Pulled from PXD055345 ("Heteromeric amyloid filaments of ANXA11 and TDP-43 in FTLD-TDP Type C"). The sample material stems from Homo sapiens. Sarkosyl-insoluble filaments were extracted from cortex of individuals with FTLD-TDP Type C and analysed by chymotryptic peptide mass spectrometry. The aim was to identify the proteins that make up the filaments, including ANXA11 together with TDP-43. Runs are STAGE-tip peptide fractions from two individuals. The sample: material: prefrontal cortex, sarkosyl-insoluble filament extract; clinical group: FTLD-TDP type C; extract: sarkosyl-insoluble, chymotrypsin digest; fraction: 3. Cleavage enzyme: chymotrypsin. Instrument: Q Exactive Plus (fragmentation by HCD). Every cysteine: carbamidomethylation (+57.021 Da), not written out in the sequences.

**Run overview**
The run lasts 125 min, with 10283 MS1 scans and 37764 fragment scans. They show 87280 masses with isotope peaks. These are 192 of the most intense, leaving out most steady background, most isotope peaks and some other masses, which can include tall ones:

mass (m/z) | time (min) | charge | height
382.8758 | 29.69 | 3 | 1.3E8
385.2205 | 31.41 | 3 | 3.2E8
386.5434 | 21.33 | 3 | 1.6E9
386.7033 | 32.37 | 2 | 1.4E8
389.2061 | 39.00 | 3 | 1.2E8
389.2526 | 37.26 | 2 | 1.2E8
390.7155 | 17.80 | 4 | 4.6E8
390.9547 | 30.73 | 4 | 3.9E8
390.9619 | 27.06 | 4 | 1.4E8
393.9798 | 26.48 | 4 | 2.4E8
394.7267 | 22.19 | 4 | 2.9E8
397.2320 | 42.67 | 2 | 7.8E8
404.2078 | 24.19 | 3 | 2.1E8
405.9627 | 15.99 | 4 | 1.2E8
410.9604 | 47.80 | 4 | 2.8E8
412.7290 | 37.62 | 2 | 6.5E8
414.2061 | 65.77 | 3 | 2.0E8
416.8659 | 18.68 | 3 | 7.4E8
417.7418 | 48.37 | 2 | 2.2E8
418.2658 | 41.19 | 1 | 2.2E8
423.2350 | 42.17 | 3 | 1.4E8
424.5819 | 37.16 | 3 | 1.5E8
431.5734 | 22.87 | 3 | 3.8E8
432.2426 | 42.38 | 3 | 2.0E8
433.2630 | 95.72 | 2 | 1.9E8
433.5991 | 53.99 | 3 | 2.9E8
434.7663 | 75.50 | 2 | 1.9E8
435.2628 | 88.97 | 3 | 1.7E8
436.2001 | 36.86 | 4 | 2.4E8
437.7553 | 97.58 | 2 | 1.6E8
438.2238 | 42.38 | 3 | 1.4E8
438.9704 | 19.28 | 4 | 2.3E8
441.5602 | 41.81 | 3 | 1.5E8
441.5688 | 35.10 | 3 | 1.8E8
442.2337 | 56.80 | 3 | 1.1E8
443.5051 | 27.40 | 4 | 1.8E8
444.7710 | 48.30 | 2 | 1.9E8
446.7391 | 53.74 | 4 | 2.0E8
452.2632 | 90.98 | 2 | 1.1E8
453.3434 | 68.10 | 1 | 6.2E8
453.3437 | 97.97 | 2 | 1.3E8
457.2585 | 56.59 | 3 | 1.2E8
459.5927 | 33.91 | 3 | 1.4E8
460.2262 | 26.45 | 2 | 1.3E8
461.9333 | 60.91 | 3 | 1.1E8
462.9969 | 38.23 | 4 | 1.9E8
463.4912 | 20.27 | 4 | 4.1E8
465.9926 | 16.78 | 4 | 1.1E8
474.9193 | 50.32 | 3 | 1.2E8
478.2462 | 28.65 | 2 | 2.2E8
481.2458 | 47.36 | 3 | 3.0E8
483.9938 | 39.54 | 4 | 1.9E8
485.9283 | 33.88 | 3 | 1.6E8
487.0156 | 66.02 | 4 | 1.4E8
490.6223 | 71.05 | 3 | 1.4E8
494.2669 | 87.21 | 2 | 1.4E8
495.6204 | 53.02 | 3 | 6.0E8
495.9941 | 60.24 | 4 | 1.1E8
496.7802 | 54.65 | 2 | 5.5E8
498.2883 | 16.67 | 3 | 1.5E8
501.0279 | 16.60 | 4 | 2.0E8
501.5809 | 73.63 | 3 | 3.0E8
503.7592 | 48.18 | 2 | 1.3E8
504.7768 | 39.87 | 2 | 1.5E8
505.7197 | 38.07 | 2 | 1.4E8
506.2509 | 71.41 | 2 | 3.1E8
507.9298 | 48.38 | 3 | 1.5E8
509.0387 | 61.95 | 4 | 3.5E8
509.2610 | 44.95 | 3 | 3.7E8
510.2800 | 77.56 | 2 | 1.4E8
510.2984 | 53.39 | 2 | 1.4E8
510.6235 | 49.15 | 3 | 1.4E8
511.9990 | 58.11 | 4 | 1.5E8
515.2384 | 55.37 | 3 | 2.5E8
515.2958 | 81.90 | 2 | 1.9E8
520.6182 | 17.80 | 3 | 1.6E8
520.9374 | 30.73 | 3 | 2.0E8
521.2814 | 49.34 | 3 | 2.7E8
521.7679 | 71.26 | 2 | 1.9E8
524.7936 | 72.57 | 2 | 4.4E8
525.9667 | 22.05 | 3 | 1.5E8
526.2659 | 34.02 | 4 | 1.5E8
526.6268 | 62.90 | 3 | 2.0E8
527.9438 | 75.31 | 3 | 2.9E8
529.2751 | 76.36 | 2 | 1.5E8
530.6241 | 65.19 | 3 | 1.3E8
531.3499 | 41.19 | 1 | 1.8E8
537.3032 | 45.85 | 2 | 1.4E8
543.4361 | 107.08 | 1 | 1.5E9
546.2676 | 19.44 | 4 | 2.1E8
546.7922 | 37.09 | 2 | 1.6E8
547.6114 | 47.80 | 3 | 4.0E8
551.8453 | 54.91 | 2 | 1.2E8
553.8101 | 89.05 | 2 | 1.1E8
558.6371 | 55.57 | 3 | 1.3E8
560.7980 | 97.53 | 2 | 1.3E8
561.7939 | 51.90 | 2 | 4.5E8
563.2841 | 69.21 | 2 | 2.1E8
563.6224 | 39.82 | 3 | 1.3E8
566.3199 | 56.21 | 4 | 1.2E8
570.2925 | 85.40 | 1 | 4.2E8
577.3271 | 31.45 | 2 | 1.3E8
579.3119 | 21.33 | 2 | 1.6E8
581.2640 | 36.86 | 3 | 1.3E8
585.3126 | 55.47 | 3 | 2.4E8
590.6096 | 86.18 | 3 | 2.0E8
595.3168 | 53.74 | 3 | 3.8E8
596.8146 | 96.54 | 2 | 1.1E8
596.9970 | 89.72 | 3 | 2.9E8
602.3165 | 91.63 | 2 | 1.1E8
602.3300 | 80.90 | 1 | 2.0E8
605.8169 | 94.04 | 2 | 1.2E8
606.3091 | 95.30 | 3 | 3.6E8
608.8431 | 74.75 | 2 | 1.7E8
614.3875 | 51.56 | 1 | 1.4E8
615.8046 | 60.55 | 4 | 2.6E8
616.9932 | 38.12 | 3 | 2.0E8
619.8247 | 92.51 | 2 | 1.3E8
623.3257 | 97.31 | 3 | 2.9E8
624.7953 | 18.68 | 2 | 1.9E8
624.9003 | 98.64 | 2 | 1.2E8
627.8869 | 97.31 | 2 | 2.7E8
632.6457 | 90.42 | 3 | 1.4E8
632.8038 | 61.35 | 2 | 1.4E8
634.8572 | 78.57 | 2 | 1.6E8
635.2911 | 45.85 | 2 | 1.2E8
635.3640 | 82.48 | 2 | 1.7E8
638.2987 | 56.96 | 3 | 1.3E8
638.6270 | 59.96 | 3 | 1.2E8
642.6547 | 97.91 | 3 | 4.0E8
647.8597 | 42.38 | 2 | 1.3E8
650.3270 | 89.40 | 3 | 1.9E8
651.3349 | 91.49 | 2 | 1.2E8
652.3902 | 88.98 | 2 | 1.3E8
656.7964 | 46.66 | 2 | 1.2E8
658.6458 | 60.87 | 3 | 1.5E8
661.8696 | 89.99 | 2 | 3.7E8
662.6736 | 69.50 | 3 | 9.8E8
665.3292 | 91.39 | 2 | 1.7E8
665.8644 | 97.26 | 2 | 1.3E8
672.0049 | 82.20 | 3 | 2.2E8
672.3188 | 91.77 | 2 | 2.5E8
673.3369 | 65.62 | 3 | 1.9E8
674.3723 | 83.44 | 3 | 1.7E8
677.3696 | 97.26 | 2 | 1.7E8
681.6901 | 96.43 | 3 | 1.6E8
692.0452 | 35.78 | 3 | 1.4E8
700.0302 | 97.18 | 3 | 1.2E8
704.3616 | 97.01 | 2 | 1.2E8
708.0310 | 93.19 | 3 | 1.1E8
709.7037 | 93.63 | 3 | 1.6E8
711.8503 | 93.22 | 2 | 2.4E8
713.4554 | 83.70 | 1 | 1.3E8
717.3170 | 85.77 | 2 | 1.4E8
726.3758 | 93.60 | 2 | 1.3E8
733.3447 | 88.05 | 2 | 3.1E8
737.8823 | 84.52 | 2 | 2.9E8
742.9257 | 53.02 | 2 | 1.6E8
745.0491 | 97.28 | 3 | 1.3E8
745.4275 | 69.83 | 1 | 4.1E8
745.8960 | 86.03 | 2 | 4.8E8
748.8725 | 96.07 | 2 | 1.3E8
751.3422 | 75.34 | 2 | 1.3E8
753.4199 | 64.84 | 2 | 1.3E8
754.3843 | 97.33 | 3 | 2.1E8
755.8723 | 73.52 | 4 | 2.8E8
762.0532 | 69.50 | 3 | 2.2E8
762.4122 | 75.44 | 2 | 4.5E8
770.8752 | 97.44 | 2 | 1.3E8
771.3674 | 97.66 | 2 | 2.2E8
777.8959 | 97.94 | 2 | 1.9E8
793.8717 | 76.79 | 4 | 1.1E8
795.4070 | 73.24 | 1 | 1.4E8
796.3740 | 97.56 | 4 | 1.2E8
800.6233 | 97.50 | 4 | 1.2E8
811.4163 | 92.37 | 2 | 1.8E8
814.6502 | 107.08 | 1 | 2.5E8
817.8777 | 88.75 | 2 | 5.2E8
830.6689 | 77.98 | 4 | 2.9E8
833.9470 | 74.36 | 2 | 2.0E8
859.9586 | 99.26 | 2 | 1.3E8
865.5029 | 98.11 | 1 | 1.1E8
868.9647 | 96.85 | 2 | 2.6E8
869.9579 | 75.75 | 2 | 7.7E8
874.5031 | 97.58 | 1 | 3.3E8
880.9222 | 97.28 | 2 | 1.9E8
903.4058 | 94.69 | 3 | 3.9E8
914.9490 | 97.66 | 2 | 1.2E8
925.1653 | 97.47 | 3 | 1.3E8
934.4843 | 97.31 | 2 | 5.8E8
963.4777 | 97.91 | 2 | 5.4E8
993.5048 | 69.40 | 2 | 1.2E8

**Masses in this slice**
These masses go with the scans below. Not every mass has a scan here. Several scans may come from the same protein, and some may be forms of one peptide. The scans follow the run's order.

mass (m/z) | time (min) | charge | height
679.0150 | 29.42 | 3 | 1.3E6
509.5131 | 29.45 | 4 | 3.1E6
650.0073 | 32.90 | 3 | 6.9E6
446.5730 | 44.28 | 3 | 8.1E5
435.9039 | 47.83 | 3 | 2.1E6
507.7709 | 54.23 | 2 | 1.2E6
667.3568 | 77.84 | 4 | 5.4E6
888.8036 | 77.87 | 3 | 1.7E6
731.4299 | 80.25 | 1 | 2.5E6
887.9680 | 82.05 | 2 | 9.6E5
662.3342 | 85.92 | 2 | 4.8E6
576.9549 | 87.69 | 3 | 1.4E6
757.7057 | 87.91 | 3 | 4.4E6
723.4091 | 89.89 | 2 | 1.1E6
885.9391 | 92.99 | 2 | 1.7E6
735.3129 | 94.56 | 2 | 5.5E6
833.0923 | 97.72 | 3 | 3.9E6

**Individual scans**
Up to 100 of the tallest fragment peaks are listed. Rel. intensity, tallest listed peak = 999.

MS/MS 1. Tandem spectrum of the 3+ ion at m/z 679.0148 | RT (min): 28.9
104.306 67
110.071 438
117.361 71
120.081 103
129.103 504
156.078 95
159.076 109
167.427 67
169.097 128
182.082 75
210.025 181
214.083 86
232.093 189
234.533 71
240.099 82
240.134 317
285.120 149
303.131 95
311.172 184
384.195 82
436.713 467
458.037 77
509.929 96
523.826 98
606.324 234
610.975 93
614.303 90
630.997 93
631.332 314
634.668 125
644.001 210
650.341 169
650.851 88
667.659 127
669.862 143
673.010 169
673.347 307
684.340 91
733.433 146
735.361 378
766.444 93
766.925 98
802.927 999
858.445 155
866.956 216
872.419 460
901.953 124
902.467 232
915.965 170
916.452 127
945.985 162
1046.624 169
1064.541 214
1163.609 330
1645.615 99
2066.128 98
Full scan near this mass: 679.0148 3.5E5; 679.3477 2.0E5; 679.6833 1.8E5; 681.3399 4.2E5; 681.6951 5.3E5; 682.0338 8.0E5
Annotation: 110.071 -> immonium H, 159.076 -> internal-SA, 214.083 -> b3-H2O, 232.093 -> b3, 285.120 -> b4-H2O, 303.131 -> b4, 436.713 -> y8(2+), 606.324 -> y6, 630.997 -> y18(3+), 650.851 -> b13(2+), 673.010 -> p-H2O(3+), 673.347 -> p-NH3(3+), 684.340 -> b7, 735.361 -> y7, 802.927 -> y15(2+), 858.445 -> y16-NH3(2+), 866.956 -> y16(2+), 872.419 -> y8, 902.467 -> y17(2+), 915.965 -> b18(2+), 945.985 -> y18(2+), 1064.541 -> b11, 1163.609 -> b12
Suggested sequence: SGSAQPRPPSVVHESRSAVS
Chance of being right: 0.99

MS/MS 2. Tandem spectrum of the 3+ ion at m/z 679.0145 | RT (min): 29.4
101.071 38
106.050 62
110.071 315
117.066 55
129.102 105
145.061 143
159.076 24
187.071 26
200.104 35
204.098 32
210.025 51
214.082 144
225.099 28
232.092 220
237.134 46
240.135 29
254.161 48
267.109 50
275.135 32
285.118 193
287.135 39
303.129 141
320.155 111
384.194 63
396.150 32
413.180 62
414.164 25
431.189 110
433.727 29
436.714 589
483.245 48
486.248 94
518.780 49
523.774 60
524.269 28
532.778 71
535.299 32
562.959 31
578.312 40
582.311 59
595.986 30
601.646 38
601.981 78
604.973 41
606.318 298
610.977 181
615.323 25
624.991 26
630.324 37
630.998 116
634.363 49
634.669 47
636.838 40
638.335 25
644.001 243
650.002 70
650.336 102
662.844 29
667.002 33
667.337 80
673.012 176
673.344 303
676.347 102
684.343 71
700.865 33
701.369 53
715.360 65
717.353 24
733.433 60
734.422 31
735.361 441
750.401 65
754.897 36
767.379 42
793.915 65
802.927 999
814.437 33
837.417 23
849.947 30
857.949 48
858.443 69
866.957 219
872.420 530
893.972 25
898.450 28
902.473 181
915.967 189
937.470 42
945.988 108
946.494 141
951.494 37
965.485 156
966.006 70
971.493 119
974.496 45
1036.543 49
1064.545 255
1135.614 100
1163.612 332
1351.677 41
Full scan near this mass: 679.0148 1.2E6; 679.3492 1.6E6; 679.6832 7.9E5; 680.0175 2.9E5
Same precursor as scan 1. Recurring here: that scan's y7, y8, y8(2+), y15(2+), y16(2+), y17(2+), y18(2+) and y18(3+).
Annotation: 101.071 -> immonium Q, 106.050 -> y1, 110.071 -> immonium H, 117.066 -> a2, 145.061 -> b2, 159.076 -> internal-SA, 200.104 -> internal-AQ, 204.098 -> a3, 214.082 -> b3-H2O, 232.092 -> b3, 237.134 -> internal-VH, 254.161 -> internal-PR, 267.109 -> internal-HE, 275.135 -> a4, 285.118 -> b4-H2O, 287.135 -> internal-SAQ, 303.129 -> b4, 413.180 -> b5-H2O, 414.164 -> b5-NH3, 431.189 -> b5, 436.714 -> y8(2+), 483.245 -> b10(2+), 486.248 -> y9(2+), 523.774 -> b11-H2O(2+), 524.269 -> b11-NH3(2+), 532.778 -> b11(2+), 535.299 -> internal-PRPPS, 582.311 -> b12(2+), 606.318 -> y6, 630.998 -> y18(3+), 634.363 -> internal-PRPPSV, 650.002 -> y19(3+), 650.336 -> y19(3+) isotope, 667.337 -> y13-H2O(2+), 673.012 -> p-H2O(3+), 673.344 -> p-NH3(3+), 676.347 -> y13(2+), 684.343 -> b7, 715.360 -> b14(2+), 717.353 -> y7-H2O, 735.361 -> y7, 793.915 -> y15-H2O(2+), 802.927 -> y15(2+), 857.949 -> y16-H2O(2+), 858.443 -> y16-NH3(2+), 866.957 -> y16(2+), 872.420 -> y8, 893.972 -> y17-NH3(2+), 902.473 -> y17(2+), 915.967 -> b18(2+), 937.470 -> y18-NH3(2+), 945.988 -> y18(2+), 946.494 -> y18(2+) isotope, 965.485 -> b10, 971.493 -> y9, 974.496 -> y19(2+), 1064.545 -> b11, 1135.614 -> a12, 1163.612 -> b12, 1351.677 -> y13
Suggested sequence: SGSAQPRPPSVVHESRSAVS
Chance of being right: 0.99

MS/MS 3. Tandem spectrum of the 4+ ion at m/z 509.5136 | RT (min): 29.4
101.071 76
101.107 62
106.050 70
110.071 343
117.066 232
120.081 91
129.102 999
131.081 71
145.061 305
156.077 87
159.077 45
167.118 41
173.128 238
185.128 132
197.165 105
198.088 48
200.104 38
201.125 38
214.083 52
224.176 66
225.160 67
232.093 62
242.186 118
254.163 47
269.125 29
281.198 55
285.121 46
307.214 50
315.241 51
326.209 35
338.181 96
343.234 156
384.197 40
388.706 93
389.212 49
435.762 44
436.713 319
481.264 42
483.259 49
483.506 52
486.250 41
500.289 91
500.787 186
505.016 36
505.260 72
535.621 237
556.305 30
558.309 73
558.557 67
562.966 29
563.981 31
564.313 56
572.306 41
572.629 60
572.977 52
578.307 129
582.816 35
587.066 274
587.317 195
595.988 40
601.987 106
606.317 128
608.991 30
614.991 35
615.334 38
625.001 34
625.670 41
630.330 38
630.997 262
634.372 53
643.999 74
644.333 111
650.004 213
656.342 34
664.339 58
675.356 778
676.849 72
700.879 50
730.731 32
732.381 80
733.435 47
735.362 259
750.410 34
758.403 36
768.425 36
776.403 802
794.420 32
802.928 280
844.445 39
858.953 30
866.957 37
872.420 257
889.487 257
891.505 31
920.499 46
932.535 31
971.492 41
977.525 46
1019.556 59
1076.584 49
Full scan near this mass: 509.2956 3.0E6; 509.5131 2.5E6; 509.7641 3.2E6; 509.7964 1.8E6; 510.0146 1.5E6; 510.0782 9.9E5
The same neutral mass as scan 1, in a different charge state. Shared peaks include scan 1's b3, y6, y7, y8, y8(2+), y15(2+), y16(2+) and y18(3+).
Annotation: 101.071 -> immonium Q, 106.050 -> y1, 110.071 -> immonium H, 117.066 -> a2, 145.061 -> b2, 214.083 -> b3-H2O, 232.093 -> b3, 285.121 -> b4-H2O, 436.713 -> y8(2+), 486.250 -> y9(2+), 505.260 -> p-NH3(4+), 535.621 -> y15(3+), 578.307 -> y16(3+), 601.987 -> y17(3+), 606.317 -> y6, 630.997 -> y18(3+), 643.999 -> b19(3+), 644.333 -> b19(3+) isotope, 650.004 -> y19(3+), 735.362 -> y7, 794.420 -> y15-NH3(2+), 802.928 -> y15(2+), 866.957 -> y16(2+), 872.420 -> y8, 971.492 -> y9
Suggested sequence: SGSAQPRPPSVVHESRSAVS
Chance of being right: 0.99

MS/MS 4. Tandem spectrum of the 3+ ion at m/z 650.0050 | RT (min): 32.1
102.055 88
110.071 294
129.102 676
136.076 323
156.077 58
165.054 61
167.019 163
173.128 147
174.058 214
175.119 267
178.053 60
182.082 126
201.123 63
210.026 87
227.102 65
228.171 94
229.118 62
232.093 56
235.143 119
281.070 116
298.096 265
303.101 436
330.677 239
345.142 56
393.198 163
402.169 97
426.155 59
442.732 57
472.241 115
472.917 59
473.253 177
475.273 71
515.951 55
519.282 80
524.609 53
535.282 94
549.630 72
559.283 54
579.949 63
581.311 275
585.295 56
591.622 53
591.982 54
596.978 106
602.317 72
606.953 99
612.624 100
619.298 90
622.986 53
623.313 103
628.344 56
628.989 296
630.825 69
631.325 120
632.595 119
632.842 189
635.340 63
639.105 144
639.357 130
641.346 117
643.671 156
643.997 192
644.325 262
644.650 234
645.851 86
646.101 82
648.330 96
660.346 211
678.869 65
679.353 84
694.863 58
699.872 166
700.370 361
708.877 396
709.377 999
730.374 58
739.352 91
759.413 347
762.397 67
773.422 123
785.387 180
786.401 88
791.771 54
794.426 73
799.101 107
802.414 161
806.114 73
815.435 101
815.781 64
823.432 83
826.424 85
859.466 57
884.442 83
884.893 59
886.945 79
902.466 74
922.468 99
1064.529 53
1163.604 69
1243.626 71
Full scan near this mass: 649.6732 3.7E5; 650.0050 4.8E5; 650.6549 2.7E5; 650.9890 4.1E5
Relative to scan 2, the neutral mass is about 87.03 Da lighter. The peaks in common include that scan's b3, b11 and b12. Moved by the same mass, divided by the ion's charge: scan 2's y6 to 519.282 (y5 here), y7 to 648.330 (y6 here), y8 to 785.387 (y7 here), y8(2+) to 393.198 (y7(2+) here), y9(2+) to 442.732 (y8(2+) here).
Annotation: 102.055 -> immonium E, 110.071 -> immonium H, 232.093 -> b3, 393.198 -> y7(2+), 442.732 -> y8(2+), 519.282 -> y5, 632.842 -> y12(2+), 643.997 -> p-H2O(3+), 644.325 -> p-NH3(3+), 648.330 -> y6, 759.413 -> y14(2+), 785.387 -> y7, 823.432 -> y15(2+), 884.442 -> y8, 902.466 -> y17(2+), 922.468 -> y18-NH3(2+), 1064.529 -> b11, 1163.604 -> b12
Suggested sequence: SGSAQPRPPSVVHESRSAV
Chance of being right: 0.98

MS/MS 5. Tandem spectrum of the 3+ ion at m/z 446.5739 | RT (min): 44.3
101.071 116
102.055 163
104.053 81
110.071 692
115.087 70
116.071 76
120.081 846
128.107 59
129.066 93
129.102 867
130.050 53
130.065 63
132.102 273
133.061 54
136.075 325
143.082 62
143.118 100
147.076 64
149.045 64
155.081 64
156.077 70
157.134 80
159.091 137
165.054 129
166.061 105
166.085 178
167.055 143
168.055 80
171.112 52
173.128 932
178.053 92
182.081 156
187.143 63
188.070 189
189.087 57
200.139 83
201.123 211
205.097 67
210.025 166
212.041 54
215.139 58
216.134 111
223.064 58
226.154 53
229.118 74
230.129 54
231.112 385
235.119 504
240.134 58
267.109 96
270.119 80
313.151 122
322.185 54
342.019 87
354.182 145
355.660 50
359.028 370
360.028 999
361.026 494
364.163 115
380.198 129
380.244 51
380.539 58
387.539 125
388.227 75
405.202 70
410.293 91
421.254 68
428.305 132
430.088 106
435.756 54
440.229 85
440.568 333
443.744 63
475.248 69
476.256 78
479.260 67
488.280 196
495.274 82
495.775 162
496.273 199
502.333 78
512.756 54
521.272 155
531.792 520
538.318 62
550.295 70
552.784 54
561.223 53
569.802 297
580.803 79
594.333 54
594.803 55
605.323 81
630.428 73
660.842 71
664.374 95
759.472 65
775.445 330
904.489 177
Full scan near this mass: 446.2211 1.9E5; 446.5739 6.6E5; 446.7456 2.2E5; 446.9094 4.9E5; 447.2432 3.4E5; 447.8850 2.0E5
Annotation: 101.071 -> a1, 102.055 -> immonium E, 120.081 -> immonium F, 132.102 -> y1, 380.244 -> y6(2+), 435.756 -> y7-H2O(2+), 440.568 -> p-H2O(3+), 488.280 -> y8(2+), 502.333 -> y4, 531.792 -> y9(2+), 594.803 -> b10-H2O(2+), 605.323 -> y10(2+), 630.428 -> y5, 759.472 -> y6
Suggested sequence: QFSSEEKRTLL
Chance of being right: 0.95

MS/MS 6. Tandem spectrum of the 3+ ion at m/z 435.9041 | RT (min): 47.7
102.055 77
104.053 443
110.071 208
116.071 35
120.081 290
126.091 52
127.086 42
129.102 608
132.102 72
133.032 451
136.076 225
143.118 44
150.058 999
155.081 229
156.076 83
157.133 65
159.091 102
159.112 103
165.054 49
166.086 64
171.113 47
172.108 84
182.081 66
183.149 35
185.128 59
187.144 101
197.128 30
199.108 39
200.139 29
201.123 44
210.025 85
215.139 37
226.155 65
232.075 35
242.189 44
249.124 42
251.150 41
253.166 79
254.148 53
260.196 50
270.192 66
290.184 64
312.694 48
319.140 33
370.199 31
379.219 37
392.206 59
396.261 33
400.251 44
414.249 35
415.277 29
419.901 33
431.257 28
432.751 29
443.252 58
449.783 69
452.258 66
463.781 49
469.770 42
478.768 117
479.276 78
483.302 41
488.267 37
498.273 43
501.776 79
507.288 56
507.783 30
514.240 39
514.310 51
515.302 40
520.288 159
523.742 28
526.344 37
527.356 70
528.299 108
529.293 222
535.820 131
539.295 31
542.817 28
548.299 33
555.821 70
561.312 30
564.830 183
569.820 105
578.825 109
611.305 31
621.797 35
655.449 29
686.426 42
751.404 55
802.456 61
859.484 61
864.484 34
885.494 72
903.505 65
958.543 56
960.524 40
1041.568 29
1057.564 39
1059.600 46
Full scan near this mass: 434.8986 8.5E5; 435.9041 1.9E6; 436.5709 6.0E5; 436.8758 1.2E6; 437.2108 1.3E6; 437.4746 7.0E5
Annotation: 102.055 -> immonium E, 104.053 -> immonium M, 120.081 -> immonium F, 127.086 -> b2-NH3(2+), 150.058 -> y1, 249.124 -> y2, 253.166 -> b2-NH3, 254.148 -> internal-PGV, 270.192 -> b2, 443.252 -> b7-H2O(2+), 452.258 -> b7(2+), 520.288 -> b9-H2O(2+), 526.344 -> b4, 529.293 -> b9(2+), 569.820 -> b10-H2O(2+), 578.825 -> b10(2+), 802.456 -> b6, 885.494 -> b7-H2O, 903.505 -> b7, 1057.564 -> b9
Suggested sequence: IRQKFETPGVM
Chance of being right: 0.99

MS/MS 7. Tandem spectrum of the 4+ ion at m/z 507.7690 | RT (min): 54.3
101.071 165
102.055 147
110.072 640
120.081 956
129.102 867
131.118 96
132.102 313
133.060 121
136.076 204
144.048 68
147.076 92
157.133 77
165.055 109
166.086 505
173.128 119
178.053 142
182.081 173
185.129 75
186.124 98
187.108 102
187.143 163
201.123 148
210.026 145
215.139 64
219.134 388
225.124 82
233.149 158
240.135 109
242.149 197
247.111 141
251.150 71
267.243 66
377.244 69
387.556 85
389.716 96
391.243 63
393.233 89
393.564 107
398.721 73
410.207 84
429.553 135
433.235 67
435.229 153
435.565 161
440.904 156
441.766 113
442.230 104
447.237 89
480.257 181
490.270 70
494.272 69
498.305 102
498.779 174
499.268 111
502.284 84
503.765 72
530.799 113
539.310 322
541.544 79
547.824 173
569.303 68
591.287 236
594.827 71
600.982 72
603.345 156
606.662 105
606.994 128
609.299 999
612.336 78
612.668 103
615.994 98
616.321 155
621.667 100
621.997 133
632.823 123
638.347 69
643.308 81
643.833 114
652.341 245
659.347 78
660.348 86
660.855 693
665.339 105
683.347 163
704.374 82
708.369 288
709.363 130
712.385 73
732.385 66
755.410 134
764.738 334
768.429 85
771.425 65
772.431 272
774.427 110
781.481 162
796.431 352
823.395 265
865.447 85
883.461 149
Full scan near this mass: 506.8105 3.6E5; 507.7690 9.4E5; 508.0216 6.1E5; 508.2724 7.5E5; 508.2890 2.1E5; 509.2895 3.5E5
Annotation: 101.071 -> immonium Q, 102.055 -> immonium E, 110.072 -> immonium H, 120.081 -> immonium F, 166.086 -> y1, 240.135 -> b2-H2O, 393.233 -> internal-HVR, 440.904 -> b12(3+), 480.257 -> y4, 502.284 -> b9-NH3(2+), 530.799 -> b10-NH3(2+), 539.310 -> b10(2+), 591.287 -> y5-H2O, 594.827 -> b11-NH3(2+), 603.345 -> b11(2+), 609.299 -> y5, 621.667 -> b17(3+), 621.997 -> b17(3+) isotope, 652.341 -> b12-NH3(2+), 660.855 -> b12(2+), 708.369 -> y6, 732.385 -> y13(2+), 823.395 -> y7
Suggested sequence: KEGIHVRLSGQDVERGTF
Chance of being right: 0.90

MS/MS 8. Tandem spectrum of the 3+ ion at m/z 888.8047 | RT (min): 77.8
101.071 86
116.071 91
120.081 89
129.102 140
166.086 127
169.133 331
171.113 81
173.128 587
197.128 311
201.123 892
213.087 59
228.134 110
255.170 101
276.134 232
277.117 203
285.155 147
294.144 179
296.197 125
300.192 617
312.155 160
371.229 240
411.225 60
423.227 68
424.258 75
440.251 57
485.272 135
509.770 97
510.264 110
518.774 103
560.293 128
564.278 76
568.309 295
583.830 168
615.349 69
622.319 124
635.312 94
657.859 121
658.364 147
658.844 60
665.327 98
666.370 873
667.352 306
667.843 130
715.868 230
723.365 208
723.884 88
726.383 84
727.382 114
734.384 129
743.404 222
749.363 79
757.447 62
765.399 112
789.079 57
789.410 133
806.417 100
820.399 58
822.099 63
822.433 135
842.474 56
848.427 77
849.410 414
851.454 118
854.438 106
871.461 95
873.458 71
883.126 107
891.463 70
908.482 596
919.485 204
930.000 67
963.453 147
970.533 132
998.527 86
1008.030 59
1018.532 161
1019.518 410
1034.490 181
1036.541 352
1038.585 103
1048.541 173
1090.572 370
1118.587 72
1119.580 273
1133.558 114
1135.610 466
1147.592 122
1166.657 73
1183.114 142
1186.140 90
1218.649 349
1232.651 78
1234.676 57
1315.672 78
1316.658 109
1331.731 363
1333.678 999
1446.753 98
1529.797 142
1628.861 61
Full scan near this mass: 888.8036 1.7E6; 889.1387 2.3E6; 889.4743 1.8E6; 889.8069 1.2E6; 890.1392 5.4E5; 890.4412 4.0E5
Annotation: 101.071 -> immonium Q, 120.081 -> immonium F, 166.086 -> y1, 169.133 -> internal-PV-CO, 171.113 -> internal-VA, 173.128 -> a2, 197.128 -> internal-PV, 201.123 -> b2, 213.087 -> internal-DP, 228.134 -> internal-VQ, 276.134 -> y2-H2O, 277.117 -> y2-NH3, 285.155 -> internal-VAN, 294.144 -> y2, 296.197 -> internal-PVV, 300.192 -> b3, 312.155 -> internal-VDP, 371.229 -> b4, 411.225 -> internal-VDPV, 424.258 -> internal-PVVQ, 485.272 -> b5, 509.770 -> y9-H2O(2+), 510.264 -> y9-NH3(2+), 518.774 -> y9(2+), 560.293 -> b11(2+), 564.278 -> internal-PSHLE, 568.309 -> y10(2+), 622.319 -> y5, 635.312 -> internal-PSHLEA, 657.859 -> y12-NH3(2+), 658.364 -> y12-NH3(2+) isotope, 666.370 -> y12(2+), 715.868 -> b14(2+), 723.365 -> y6, 723.884 -> y13(2+), 765.399 -> b15(2+), 789.079 -> y22(3+), 789.410 -> y22(3+) isotope, 806.417 -> b8, 822.099 -> y23(3+), 822.433 -> y23(3+) isotope, 851.454 -> y7, 873.458 -> y16(2+), 883.126 -> p-NH3(3+), 891.463 -> y8-NH3, 908.482 -> y8, 930.000 -> y17(2+), 998.527 -> y18(2+), 1018.532 -> y9-H2O, 1019.518 -> y9-NH3, 1036.541 -> y9, 1048.541 -> b10, 1090.572 -> y20(2+), 1118.587 -> y10-NH3, 1119.580 -> b11, 1135.610 -> y10, 1147.592 -> y21(2+), 1183.114 -> y22(2+), 1186.140 -> b23(2+), 1218.649 -> b12, 1232.651 -> y23(2+), 1234.676 -> y11, 1315.672 -> b13-H2O, 1316.658 -> b13-NH3, 1331.731 -> y12, 1333.678 -> b13, 1446.753 -> y13, 1529.797 -> b15, 1628.861 -> b16
Suggested sequence: SLVANPSHLEAVDPVVQGKTKAEQF
Chance of being right: 0.99

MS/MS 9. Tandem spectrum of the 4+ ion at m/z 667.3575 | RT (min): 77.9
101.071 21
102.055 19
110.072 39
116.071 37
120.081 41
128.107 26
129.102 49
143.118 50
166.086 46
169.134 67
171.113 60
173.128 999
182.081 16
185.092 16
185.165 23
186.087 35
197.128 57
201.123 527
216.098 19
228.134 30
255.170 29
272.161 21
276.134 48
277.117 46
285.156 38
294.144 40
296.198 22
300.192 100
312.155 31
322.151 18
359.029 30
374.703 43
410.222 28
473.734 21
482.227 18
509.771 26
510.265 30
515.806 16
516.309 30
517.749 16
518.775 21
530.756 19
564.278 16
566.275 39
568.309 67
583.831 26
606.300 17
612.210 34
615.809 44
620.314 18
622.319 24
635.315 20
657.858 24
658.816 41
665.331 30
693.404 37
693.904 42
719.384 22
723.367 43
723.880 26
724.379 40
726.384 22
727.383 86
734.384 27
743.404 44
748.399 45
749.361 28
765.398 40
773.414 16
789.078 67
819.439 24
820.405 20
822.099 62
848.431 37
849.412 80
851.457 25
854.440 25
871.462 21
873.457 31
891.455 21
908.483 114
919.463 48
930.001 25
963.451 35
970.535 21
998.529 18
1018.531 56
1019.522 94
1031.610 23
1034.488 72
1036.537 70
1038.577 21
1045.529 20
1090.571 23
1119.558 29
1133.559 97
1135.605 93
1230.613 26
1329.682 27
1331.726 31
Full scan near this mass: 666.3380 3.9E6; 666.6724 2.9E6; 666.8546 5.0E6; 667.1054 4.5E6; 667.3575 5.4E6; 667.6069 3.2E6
Annotation: 101.071 -> immonium Q, 102.055 -> immonium E, 110.072 -> immonium H, 120.081 -> immonium F, 143.118 -> internal-VA-CO, 166.086 -> y1, 169.134 -> internal-PV-CO, 171.113 -> internal-VA, 173.128 -> a2, 185.092 -> internal-PS, 186.087 -> internal-AN, 197.128 -> internal-PV, 201.123 -> b2, 228.134 -> internal-VQ, 276.134 -> y2-H2O, 277.117 -> y2-NH3, 285.156 -> internal-VAN, 294.144 -> y2, 296.198 -> internal-PVV, 300.192 -> b3, 312.155 -> internal-VDP, 322.151 -> internal-PSH, 509.771 -> y9-H2O(2+), 510.265 -> y9-NH3(2+), 518.775 -> y9(2+), 564.278 -> internal-PSHLE, 568.309 -> y10(2+), 622.319 -> y5, 635.315 -> internal-PSHLEA, 657.858 -> y12-NH3(2+), 723.367 -> y6, 723.880 -> y13(2+), 724.379 -> y13(2+) isotope, 727.383 -> y20(3+), 765.398 -> b15(2+), 773.414 -> y14(2+), 789.078 -> y22(3+), 822.099 -> y23(3+), 851.457 -> y7, 873.457 -> y16(2+), 891.455 -> y8-NH3, 908.483 -> y8, 930.001 -> y17(2+), 998.529 -> y18(2+), 1018.531 -> y9-H2O, 1019.522 -> y9-NH3, 1036.537 -> y9, 1090.571 -> y20(2+), 1135.605 -> y10, 1331.726 -> y12
Suggested sequence: SLVANPSHLEAVDPVVQGKTKAEQF as its M+2 isotope
Chance of being right: 0.99

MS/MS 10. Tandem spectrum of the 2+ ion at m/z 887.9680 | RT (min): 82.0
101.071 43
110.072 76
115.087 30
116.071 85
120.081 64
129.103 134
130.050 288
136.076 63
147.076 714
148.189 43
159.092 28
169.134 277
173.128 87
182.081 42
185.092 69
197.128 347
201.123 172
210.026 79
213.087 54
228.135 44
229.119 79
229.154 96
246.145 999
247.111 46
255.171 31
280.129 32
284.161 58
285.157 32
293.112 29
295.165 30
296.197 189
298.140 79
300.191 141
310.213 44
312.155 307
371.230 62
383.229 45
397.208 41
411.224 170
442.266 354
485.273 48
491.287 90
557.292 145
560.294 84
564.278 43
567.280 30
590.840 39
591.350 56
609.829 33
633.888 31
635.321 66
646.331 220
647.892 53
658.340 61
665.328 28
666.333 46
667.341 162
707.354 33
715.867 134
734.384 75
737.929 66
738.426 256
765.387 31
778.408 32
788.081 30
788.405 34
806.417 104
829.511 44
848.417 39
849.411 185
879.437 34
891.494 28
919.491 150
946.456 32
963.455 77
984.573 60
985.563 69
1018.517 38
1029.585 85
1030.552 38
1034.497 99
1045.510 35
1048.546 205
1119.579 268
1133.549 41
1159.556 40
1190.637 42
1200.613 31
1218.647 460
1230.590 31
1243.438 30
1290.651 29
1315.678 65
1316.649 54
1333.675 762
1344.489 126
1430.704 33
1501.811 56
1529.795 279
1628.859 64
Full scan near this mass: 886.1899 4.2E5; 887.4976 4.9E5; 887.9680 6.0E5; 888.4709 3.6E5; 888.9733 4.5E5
Against scan 8, the neutral mass is about 889.47 Da lighter. Recurring here: that scan's b10, b11, b11(2+), b12, b13, b14(2+), b15 and b16. Moved by the same mass: that scan's y10 to 246.145 (y2 here), y12 to 442.266 (y4 here), y13 to 557.292 (y5 here).
Annotation: 101.071 -> immonium Q, 110.072 -> immonium H, 130.050 -> y1-NH3, 147.076 -> y1, 169.134 -> internal-PV-CO, 173.128 -> a2, 185.092 -> internal-PS, 197.128 -> internal-PV, 201.123 -> b2, 213.087 -> internal-DP, 228.135 -> y2-H2O, 229.119 -> y2-NH3, 246.145 -> y2, 285.157 -> internal-VAN, 296.197 -> internal-PVV, 300.191 -> b3, 312.155 -> internal-VDP, 371.230 -> b4, 411.224 -> internal-VDPV, 442.266 -> y4, 485.273 -> b5, 557.292 -> y5, 560.294 -> b11(2+), 564.278 -> internal-PSHLE, 609.829 -> b12(2+), 658.340 -> b13-H2O(2+), 667.341 -> b13(2+), 707.354 -> b14-NH3(2+), 715.867 -> b14(2+), 788.405 -> b8-H2O, 806.417 -> b8, 919.491 -> b9, 1048.546 -> b10, 1119.579 -> b11, 1218.647 -> b12, 1315.678 -> b13-H2O, 1316.649 -> b13-NH3, 1333.675 -> b13, 1501.811 -> a15, 1529.795 -> b15, 1628.859 -> b16
Suggested sequence: SLVANPSHLEAVDPVVQ
Chance of being right: 0.99

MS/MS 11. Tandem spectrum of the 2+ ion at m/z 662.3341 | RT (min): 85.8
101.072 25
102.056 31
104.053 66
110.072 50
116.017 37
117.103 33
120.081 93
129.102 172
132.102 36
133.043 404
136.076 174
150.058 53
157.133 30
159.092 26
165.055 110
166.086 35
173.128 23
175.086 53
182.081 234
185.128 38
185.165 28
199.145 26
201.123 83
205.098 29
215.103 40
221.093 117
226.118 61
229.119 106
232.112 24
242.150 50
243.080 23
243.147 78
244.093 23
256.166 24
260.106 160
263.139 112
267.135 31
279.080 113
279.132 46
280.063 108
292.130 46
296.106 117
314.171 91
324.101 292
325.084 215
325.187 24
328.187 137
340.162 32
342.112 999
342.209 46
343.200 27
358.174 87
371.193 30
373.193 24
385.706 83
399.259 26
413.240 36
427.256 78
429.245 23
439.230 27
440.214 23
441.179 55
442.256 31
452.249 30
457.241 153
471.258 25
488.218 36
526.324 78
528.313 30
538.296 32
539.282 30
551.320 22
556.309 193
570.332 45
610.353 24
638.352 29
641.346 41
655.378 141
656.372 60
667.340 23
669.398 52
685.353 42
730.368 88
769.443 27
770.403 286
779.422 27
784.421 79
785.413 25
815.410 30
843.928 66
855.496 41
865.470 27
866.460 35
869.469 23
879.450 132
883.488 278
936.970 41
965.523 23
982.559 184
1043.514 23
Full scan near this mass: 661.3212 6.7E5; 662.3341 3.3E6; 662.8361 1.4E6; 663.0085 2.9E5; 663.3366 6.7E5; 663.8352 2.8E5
Annotation: 133.043 -> immonium C(cam), 136.076 -> immonium Y, 182.081 -> y1, 199.145 -> internal-VV, 201.123 -> internal-DL-CO, 215.103 -> internal-DV, 226.118 -> b2-NH3, 229.119 -> internal-DL, 232.112 -> internal-VC-CO, 243.147 -> b2, 260.106 -> internal-VC, 314.171 -> internal-DVV, 324.101 -> y2-H2O, 328.187 -> internal-VDL, 340.162 -> b3-H2O, 342.112 -> y2, 343.200 -> internal-KDV, 358.174 -> b3, 373.193 -> internal-LVC, 385.706 -> b7(2+), 413.240 -> internal-DVVV, 427.256 -> internal-VVDL, 429.245 -> a4, 439.230 -> b4-H2O, 440.214 -> b4-NH3, 441.179 -> y3, 457.241 -> b4, 488.218 -> internal-DLVC, 528.313 -> a5, 538.296 -> b5-H2O, 539.282 -> b5-NH3, 556.309 -> b5, 638.352 -> b6-NH3, 655.378 -> b6, 770.403 -> b7, 855.496 -> a8, 865.470 -> b8-H2O, 866.460 -> b8-NH3, 883.488 -> b8, 965.523 -> b9-NH3, 982.559 -> b9
Suggested sequence: NKDVVVDLVCY
Chance of being right: 0.99

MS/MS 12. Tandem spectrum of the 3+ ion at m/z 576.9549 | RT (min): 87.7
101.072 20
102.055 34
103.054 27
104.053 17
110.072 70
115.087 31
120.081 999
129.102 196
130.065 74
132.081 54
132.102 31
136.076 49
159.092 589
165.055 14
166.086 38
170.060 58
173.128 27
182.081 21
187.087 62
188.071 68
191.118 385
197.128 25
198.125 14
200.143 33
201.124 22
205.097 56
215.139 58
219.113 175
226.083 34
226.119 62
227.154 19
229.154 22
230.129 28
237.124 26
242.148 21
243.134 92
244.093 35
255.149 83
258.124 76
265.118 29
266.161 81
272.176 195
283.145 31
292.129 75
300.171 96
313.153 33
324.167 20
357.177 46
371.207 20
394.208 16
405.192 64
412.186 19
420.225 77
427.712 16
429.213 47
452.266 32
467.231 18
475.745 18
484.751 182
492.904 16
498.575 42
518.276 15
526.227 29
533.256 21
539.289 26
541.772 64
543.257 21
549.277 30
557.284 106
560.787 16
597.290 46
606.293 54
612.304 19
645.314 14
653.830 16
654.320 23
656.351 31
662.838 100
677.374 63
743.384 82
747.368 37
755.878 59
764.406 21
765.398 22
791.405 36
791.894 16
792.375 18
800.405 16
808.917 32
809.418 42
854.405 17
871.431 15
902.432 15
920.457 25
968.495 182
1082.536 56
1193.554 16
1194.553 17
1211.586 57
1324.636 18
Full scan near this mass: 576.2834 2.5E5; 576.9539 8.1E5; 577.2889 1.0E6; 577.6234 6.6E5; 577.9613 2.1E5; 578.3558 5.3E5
Annotation: 101.072 -> immonium Q, 102.055 -> immonium E, 110.072 -> immonium H, 120.081 -> immonium F, 159.092 -> immonium W, 187.087 -> y1-H2O, 191.118 -> a2, 198.125 -> internal-PQ-CO, 205.097 -> y1, 215.139 -> internal-LE-CO, 219.113 -> b2, 226.083 -> internal-EN-H2O, 226.119 -> internal-PQ, 230.129 -> internal-AW-CO, 243.134 -> internal-LE, 244.093 -> internal-EN, 258.124 -> internal-AW, 266.161 -> internal-HK, 272.176 -> internal-WL-CO, 292.129 -> y2, 300.171 -> internal-WL, 313.153 -> internal-PQS, 324.167 -> internal-SVH, 357.177 -> internal-LEN, 371.207 -> internal-AWL, 405.192 -> b3, 420.225 -> y3, 427.712 -> y7-NH3(2+), 429.213 -> internal-WLE, 475.745 -> y8-H2O(2+), 484.751 -> y8(2+), 518.276 -> b4, 533.256 -> y9-NH3(2+), 541.772 -> y9(2+), 543.257 -> internal-WLEN, 549.277 -> internal-PQSVH, 557.284 -> y4, 597.290 -> y10-H2O(2+), 606.293 -> y10(2+), 653.830 -> y11-H2O(2+), 654.320 -> y11-NH3(2+), 656.351 -> y5, 662.838 -> y11(2+), 677.374 -> internal-PQSVHK, 743.384 -> y6, 747.368 -> y12-NH3(2+), 755.878 -> y12(2+), 968.495 -> y8, 1082.536 -> y9, 1194.553 -> y10-NH3, 1211.586 -> y10
Suggested sequence: FAWLENPQSVHKSW
Chance of being right: 0.99

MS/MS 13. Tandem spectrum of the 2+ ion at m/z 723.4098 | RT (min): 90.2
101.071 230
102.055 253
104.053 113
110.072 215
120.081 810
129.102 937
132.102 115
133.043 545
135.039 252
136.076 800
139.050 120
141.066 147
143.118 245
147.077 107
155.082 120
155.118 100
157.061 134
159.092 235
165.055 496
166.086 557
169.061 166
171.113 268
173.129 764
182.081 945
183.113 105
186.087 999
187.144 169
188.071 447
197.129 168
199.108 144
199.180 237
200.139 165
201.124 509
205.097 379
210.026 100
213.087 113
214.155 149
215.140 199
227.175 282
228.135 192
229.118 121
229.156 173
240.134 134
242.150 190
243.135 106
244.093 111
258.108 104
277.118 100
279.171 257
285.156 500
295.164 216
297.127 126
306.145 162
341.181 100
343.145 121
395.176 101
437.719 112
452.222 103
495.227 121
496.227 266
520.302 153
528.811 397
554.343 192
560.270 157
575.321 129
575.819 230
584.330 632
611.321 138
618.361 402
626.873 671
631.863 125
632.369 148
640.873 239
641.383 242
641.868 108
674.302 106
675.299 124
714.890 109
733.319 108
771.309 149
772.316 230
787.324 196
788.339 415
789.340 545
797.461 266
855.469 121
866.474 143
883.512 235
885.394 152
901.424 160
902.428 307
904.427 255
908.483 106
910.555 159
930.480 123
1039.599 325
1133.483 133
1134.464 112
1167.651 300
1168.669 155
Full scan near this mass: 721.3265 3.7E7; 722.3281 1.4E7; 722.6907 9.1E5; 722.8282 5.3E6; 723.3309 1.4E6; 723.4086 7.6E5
Annotation: 101.071 -> immonium Q, 102.055 -> immonium E, 120.081 -> immonium F, 166.086 -> y1, 169.061 -> b2-NH3, 186.087 -> b2, 279.171 -> y2, 285.156 -> b3, 520.302 -> b9(2+), 554.343 -> b5, 575.321 -> b10-H2O(2+), 575.819 -> b10-NH3(2+), 584.330 -> b10(2+), 631.863 -> b11-H2O(2+), 632.369 -> b11-H2O(2+) isotope, 640.873 -> b11(2+), 714.890 -> p-NH3(2+), 797.461 -> b7, 910.555 -> b8, 1039.599 -> b9, 1167.651 -> b10
Suggested sequence: ANVIRKDLEQIF
Chance of being right: 0.99

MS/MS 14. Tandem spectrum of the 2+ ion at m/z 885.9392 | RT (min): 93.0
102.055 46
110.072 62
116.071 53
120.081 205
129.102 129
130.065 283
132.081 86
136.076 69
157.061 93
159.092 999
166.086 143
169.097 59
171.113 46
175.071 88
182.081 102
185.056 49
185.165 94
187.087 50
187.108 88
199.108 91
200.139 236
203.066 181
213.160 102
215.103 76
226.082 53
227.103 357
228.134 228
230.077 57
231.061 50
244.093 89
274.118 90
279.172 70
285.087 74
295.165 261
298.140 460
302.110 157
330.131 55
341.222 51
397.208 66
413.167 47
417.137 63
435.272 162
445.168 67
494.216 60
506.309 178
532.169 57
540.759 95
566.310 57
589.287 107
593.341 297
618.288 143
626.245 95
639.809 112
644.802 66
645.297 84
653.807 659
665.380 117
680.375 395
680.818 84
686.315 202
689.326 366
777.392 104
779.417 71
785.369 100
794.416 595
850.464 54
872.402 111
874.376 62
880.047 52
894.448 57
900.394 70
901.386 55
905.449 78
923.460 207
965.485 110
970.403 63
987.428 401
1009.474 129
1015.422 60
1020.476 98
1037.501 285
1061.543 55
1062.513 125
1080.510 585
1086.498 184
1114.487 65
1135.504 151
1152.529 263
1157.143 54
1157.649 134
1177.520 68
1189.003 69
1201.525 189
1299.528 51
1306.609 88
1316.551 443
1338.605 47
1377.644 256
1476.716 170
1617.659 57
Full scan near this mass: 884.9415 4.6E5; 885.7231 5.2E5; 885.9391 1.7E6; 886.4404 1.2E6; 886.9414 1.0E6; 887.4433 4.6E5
Annotation: 102.055 -> immonium E, 110.072 -> immonium H, 120.081 -> immonium F, 136.076 -> immonium Y, 169.097 -> b2, 182.081 -> y1, 295.165 -> y2, 298.140 -> internal-PEA, 397.208 -> internal-PEAV, 413.167 -> internal-DPEA, 540.759 -> b10(2+), 566.310 -> b5, 589.287 -> b11(2+), 644.802 -> b12-H2O(2+), 645.297 -> b12-NH3(2+), 653.807 -> b12(2+), 665.380 -> b6, 680.818 -> b13-NH3(2+), 689.326 -> b13(2+), 779.417 -> b7, 850.464 -> b8, 965.485 -> b9, 1080.510 -> b10, 1306.609 -> b12, 1377.644 -> b13, 1476.716 -> b14
Suggested sequence: APIFHVNADDPEAVIY
Chance of being right: 0.99

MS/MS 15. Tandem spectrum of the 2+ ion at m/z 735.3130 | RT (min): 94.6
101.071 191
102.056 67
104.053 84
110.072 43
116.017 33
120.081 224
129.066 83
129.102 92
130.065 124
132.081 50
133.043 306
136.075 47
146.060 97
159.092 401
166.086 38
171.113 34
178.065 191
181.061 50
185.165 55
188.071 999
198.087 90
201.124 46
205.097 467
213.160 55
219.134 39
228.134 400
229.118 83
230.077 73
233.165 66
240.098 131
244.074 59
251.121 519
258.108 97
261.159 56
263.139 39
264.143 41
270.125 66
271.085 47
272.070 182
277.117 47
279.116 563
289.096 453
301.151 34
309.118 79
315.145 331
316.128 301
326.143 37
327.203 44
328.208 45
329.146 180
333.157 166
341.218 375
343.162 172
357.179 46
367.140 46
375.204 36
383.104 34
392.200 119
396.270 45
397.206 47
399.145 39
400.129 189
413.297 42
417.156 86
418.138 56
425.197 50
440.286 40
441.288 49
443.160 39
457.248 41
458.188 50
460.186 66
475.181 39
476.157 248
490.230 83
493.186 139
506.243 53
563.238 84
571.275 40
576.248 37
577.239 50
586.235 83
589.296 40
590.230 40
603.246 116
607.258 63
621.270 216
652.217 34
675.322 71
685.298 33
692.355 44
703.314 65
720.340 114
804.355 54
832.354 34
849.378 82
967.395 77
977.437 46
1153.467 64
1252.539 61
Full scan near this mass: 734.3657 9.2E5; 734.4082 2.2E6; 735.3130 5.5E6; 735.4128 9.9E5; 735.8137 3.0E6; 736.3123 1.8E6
Annotation: 101.071 -> immonium Q, 102.056 -> immonium E, 104.053 -> immonium M, 120.081 -> immonium F, 133.043 -> immonium C(cam), 159.092 -> immonium W, 205.097 -> y1, 251.121 -> a2, 279.116 -> b2, 315.145 -> y2-H2O, 316.128 -> y2-NH3, 329.146 -> internal-NDV, 333.157 -> y2, 343.162 -> internal-IND, 357.179 -> internal-VEQ, 375.204 -> internal-FIN, 392.200 -> b3, 400.129 -> internal-EQC-H2O, 417.156 -> internal-QCQ, 418.138 -> internal-EQC, 458.188 -> internal-NDVE, 476.157 -> y3-NH3, 490.230 -> internal-FIND, 493.186 -> y3, 506.243 -> b4, 621.270 -> b5, 703.314 -> b6-NH3, 720.340 -> b6, 832.354 -> b7-NH3, 849.378 -> b7, 977.437 -> b8
Suggested sequence: MFINDVEQCQW
Chance of being right: 0.99

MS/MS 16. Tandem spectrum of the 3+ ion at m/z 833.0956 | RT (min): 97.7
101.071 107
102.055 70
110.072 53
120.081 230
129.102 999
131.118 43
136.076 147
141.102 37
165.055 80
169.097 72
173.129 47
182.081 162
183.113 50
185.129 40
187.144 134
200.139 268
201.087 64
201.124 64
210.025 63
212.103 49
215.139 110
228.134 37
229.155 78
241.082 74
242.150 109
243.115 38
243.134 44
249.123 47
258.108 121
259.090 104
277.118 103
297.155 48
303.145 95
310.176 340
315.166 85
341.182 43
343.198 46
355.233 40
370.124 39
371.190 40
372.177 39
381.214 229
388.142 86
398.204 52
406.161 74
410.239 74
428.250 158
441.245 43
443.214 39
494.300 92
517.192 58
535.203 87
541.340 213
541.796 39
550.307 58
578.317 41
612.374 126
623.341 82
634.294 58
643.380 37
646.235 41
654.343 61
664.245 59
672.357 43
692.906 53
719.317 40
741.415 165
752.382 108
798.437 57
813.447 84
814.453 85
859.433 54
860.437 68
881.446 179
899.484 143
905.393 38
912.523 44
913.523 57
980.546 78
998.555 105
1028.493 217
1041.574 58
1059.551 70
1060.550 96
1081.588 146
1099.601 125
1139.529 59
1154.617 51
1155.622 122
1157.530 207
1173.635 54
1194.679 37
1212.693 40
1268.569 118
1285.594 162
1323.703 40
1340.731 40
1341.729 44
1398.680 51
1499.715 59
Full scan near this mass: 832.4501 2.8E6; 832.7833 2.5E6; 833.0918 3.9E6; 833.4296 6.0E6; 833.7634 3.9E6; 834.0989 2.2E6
Annotation: 101.071 -> immonium Q, 102.055 -> immonium E, 120.081 -> immonium F, 136.076 -> immonium Y, 173.129 -> internal-TV-CO, 182.081 -> y1, 183.113 -> internal-TV-H2O, 185.129 -> internal-IA, 187.144 -> internal-TL-CO, 200.139 -> internal-AK, 201.087 -> internal-AE, 201.124 -> internal-TV, 215.139 -> internal-TL, 241.082 -> internal-EE-H2O, 242.150 -> internal-LQ, 243.134 -> internal-EI, 249.123 -> internal-EF-CO, 258.108 -> internal-QE, 259.090 -> internal-EE, 277.118 -> internal-EF, 297.155 -> b3-H2O, 310.176 -> y2, 315.166 -> b3, 343.198 -> internal-TLQ, 371.190 -> internal-LQE, 372.177 -> internal-EEI, 381.214 -> y3, 406.161 -> internal-EFE, 410.239 -> b4-H2O, 428.250 -> b4, 441.245 -> b9-H2O(2+), 443.214 -> internal-EEIA, 494.300 -> y4, 535.203 -> internal-EFEE, 541.340 -> b5, 541.796 -> b11-NH3(2+), 550.307 -> b11(2+), 612.374 -> b6, 623.341 -> y5, 634.294 -> y10-H2O(2+), 741.415 -> b7, 752.382 -> y6, 798.437 -> b8, 899.484 -> b9, 980.546 -> b10-H2O, 998.555 -> b10, 1028.493 -> y8, 1081.588 -> b11-H2O, 1099.601 -> b11, 1139.529 -> y9-H2O, 1157.530 -> y9, 1194.679 -> b12-H2O, 1212.693 -> b12, 1268.569 -> y10-NH3, 1285.594 -> y10, 1340.731 -> b13, 1341.729 -> b13 isotope, 1398.680 -> y11, 1499.715 -> y12
Suggested sequence: ADKLIAEGTVTLQEFEEEIAKY
Chance of being right: 0.99

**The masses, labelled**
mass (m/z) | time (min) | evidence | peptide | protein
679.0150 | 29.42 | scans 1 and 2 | SGSAQPRPPSVVHESRSAVS | OGDHL
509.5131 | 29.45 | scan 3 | SGSAQPRPPSVVHESRSAVS | OGDHL
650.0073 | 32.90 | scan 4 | SGSAQPRPPSVVHESRSAV | OGDHL
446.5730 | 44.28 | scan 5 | QFSSEEKRTLL | OGDHL
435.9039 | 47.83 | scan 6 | IRQKFETPGVM | OGDHL
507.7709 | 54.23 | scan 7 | KEGIHVRLSGQDVERGTF | OGDHL
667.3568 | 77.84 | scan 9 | SLVANPSHLEAVDPVVQGKTKAEQF as its M+2 isotope | OGDHL
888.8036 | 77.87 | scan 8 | SLVANPSHLEAVDPVVQGKTKAEQF | OGDHL
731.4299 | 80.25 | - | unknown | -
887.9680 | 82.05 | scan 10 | SLVANPSHLEAVDPVVQ | OGDHL
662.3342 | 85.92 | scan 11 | NKDVVVDLVCY | OGDHL
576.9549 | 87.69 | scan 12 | FAWLENPQSVHKSW | OGDHL
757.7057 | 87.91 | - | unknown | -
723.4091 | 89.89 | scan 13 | ANVIRKDLEQIF | OGDHL
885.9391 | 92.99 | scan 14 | APIFHVNADDPEAVIY | OGDHL
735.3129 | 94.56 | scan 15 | MFINDVEQCQW | OGDHL
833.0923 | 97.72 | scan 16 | ADKLIAEGTVTLQEFEEEIAKY | OGDHL

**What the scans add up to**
- Scans 1, 2, 3, 4, 5, 6, 7, 8, 9, 10, 11, 12, 13, 14, 15 and 16: 13 peptides of 2-oxoglutarate dehydrogenase-like, mitochondrial (OGDHL, Q9ULD0). These scans cover residues 57-70, 83-102, 210-242, 306-317, 356-380, 457-472, 485-495, 528-549 and 653-670 of its 1010 residues.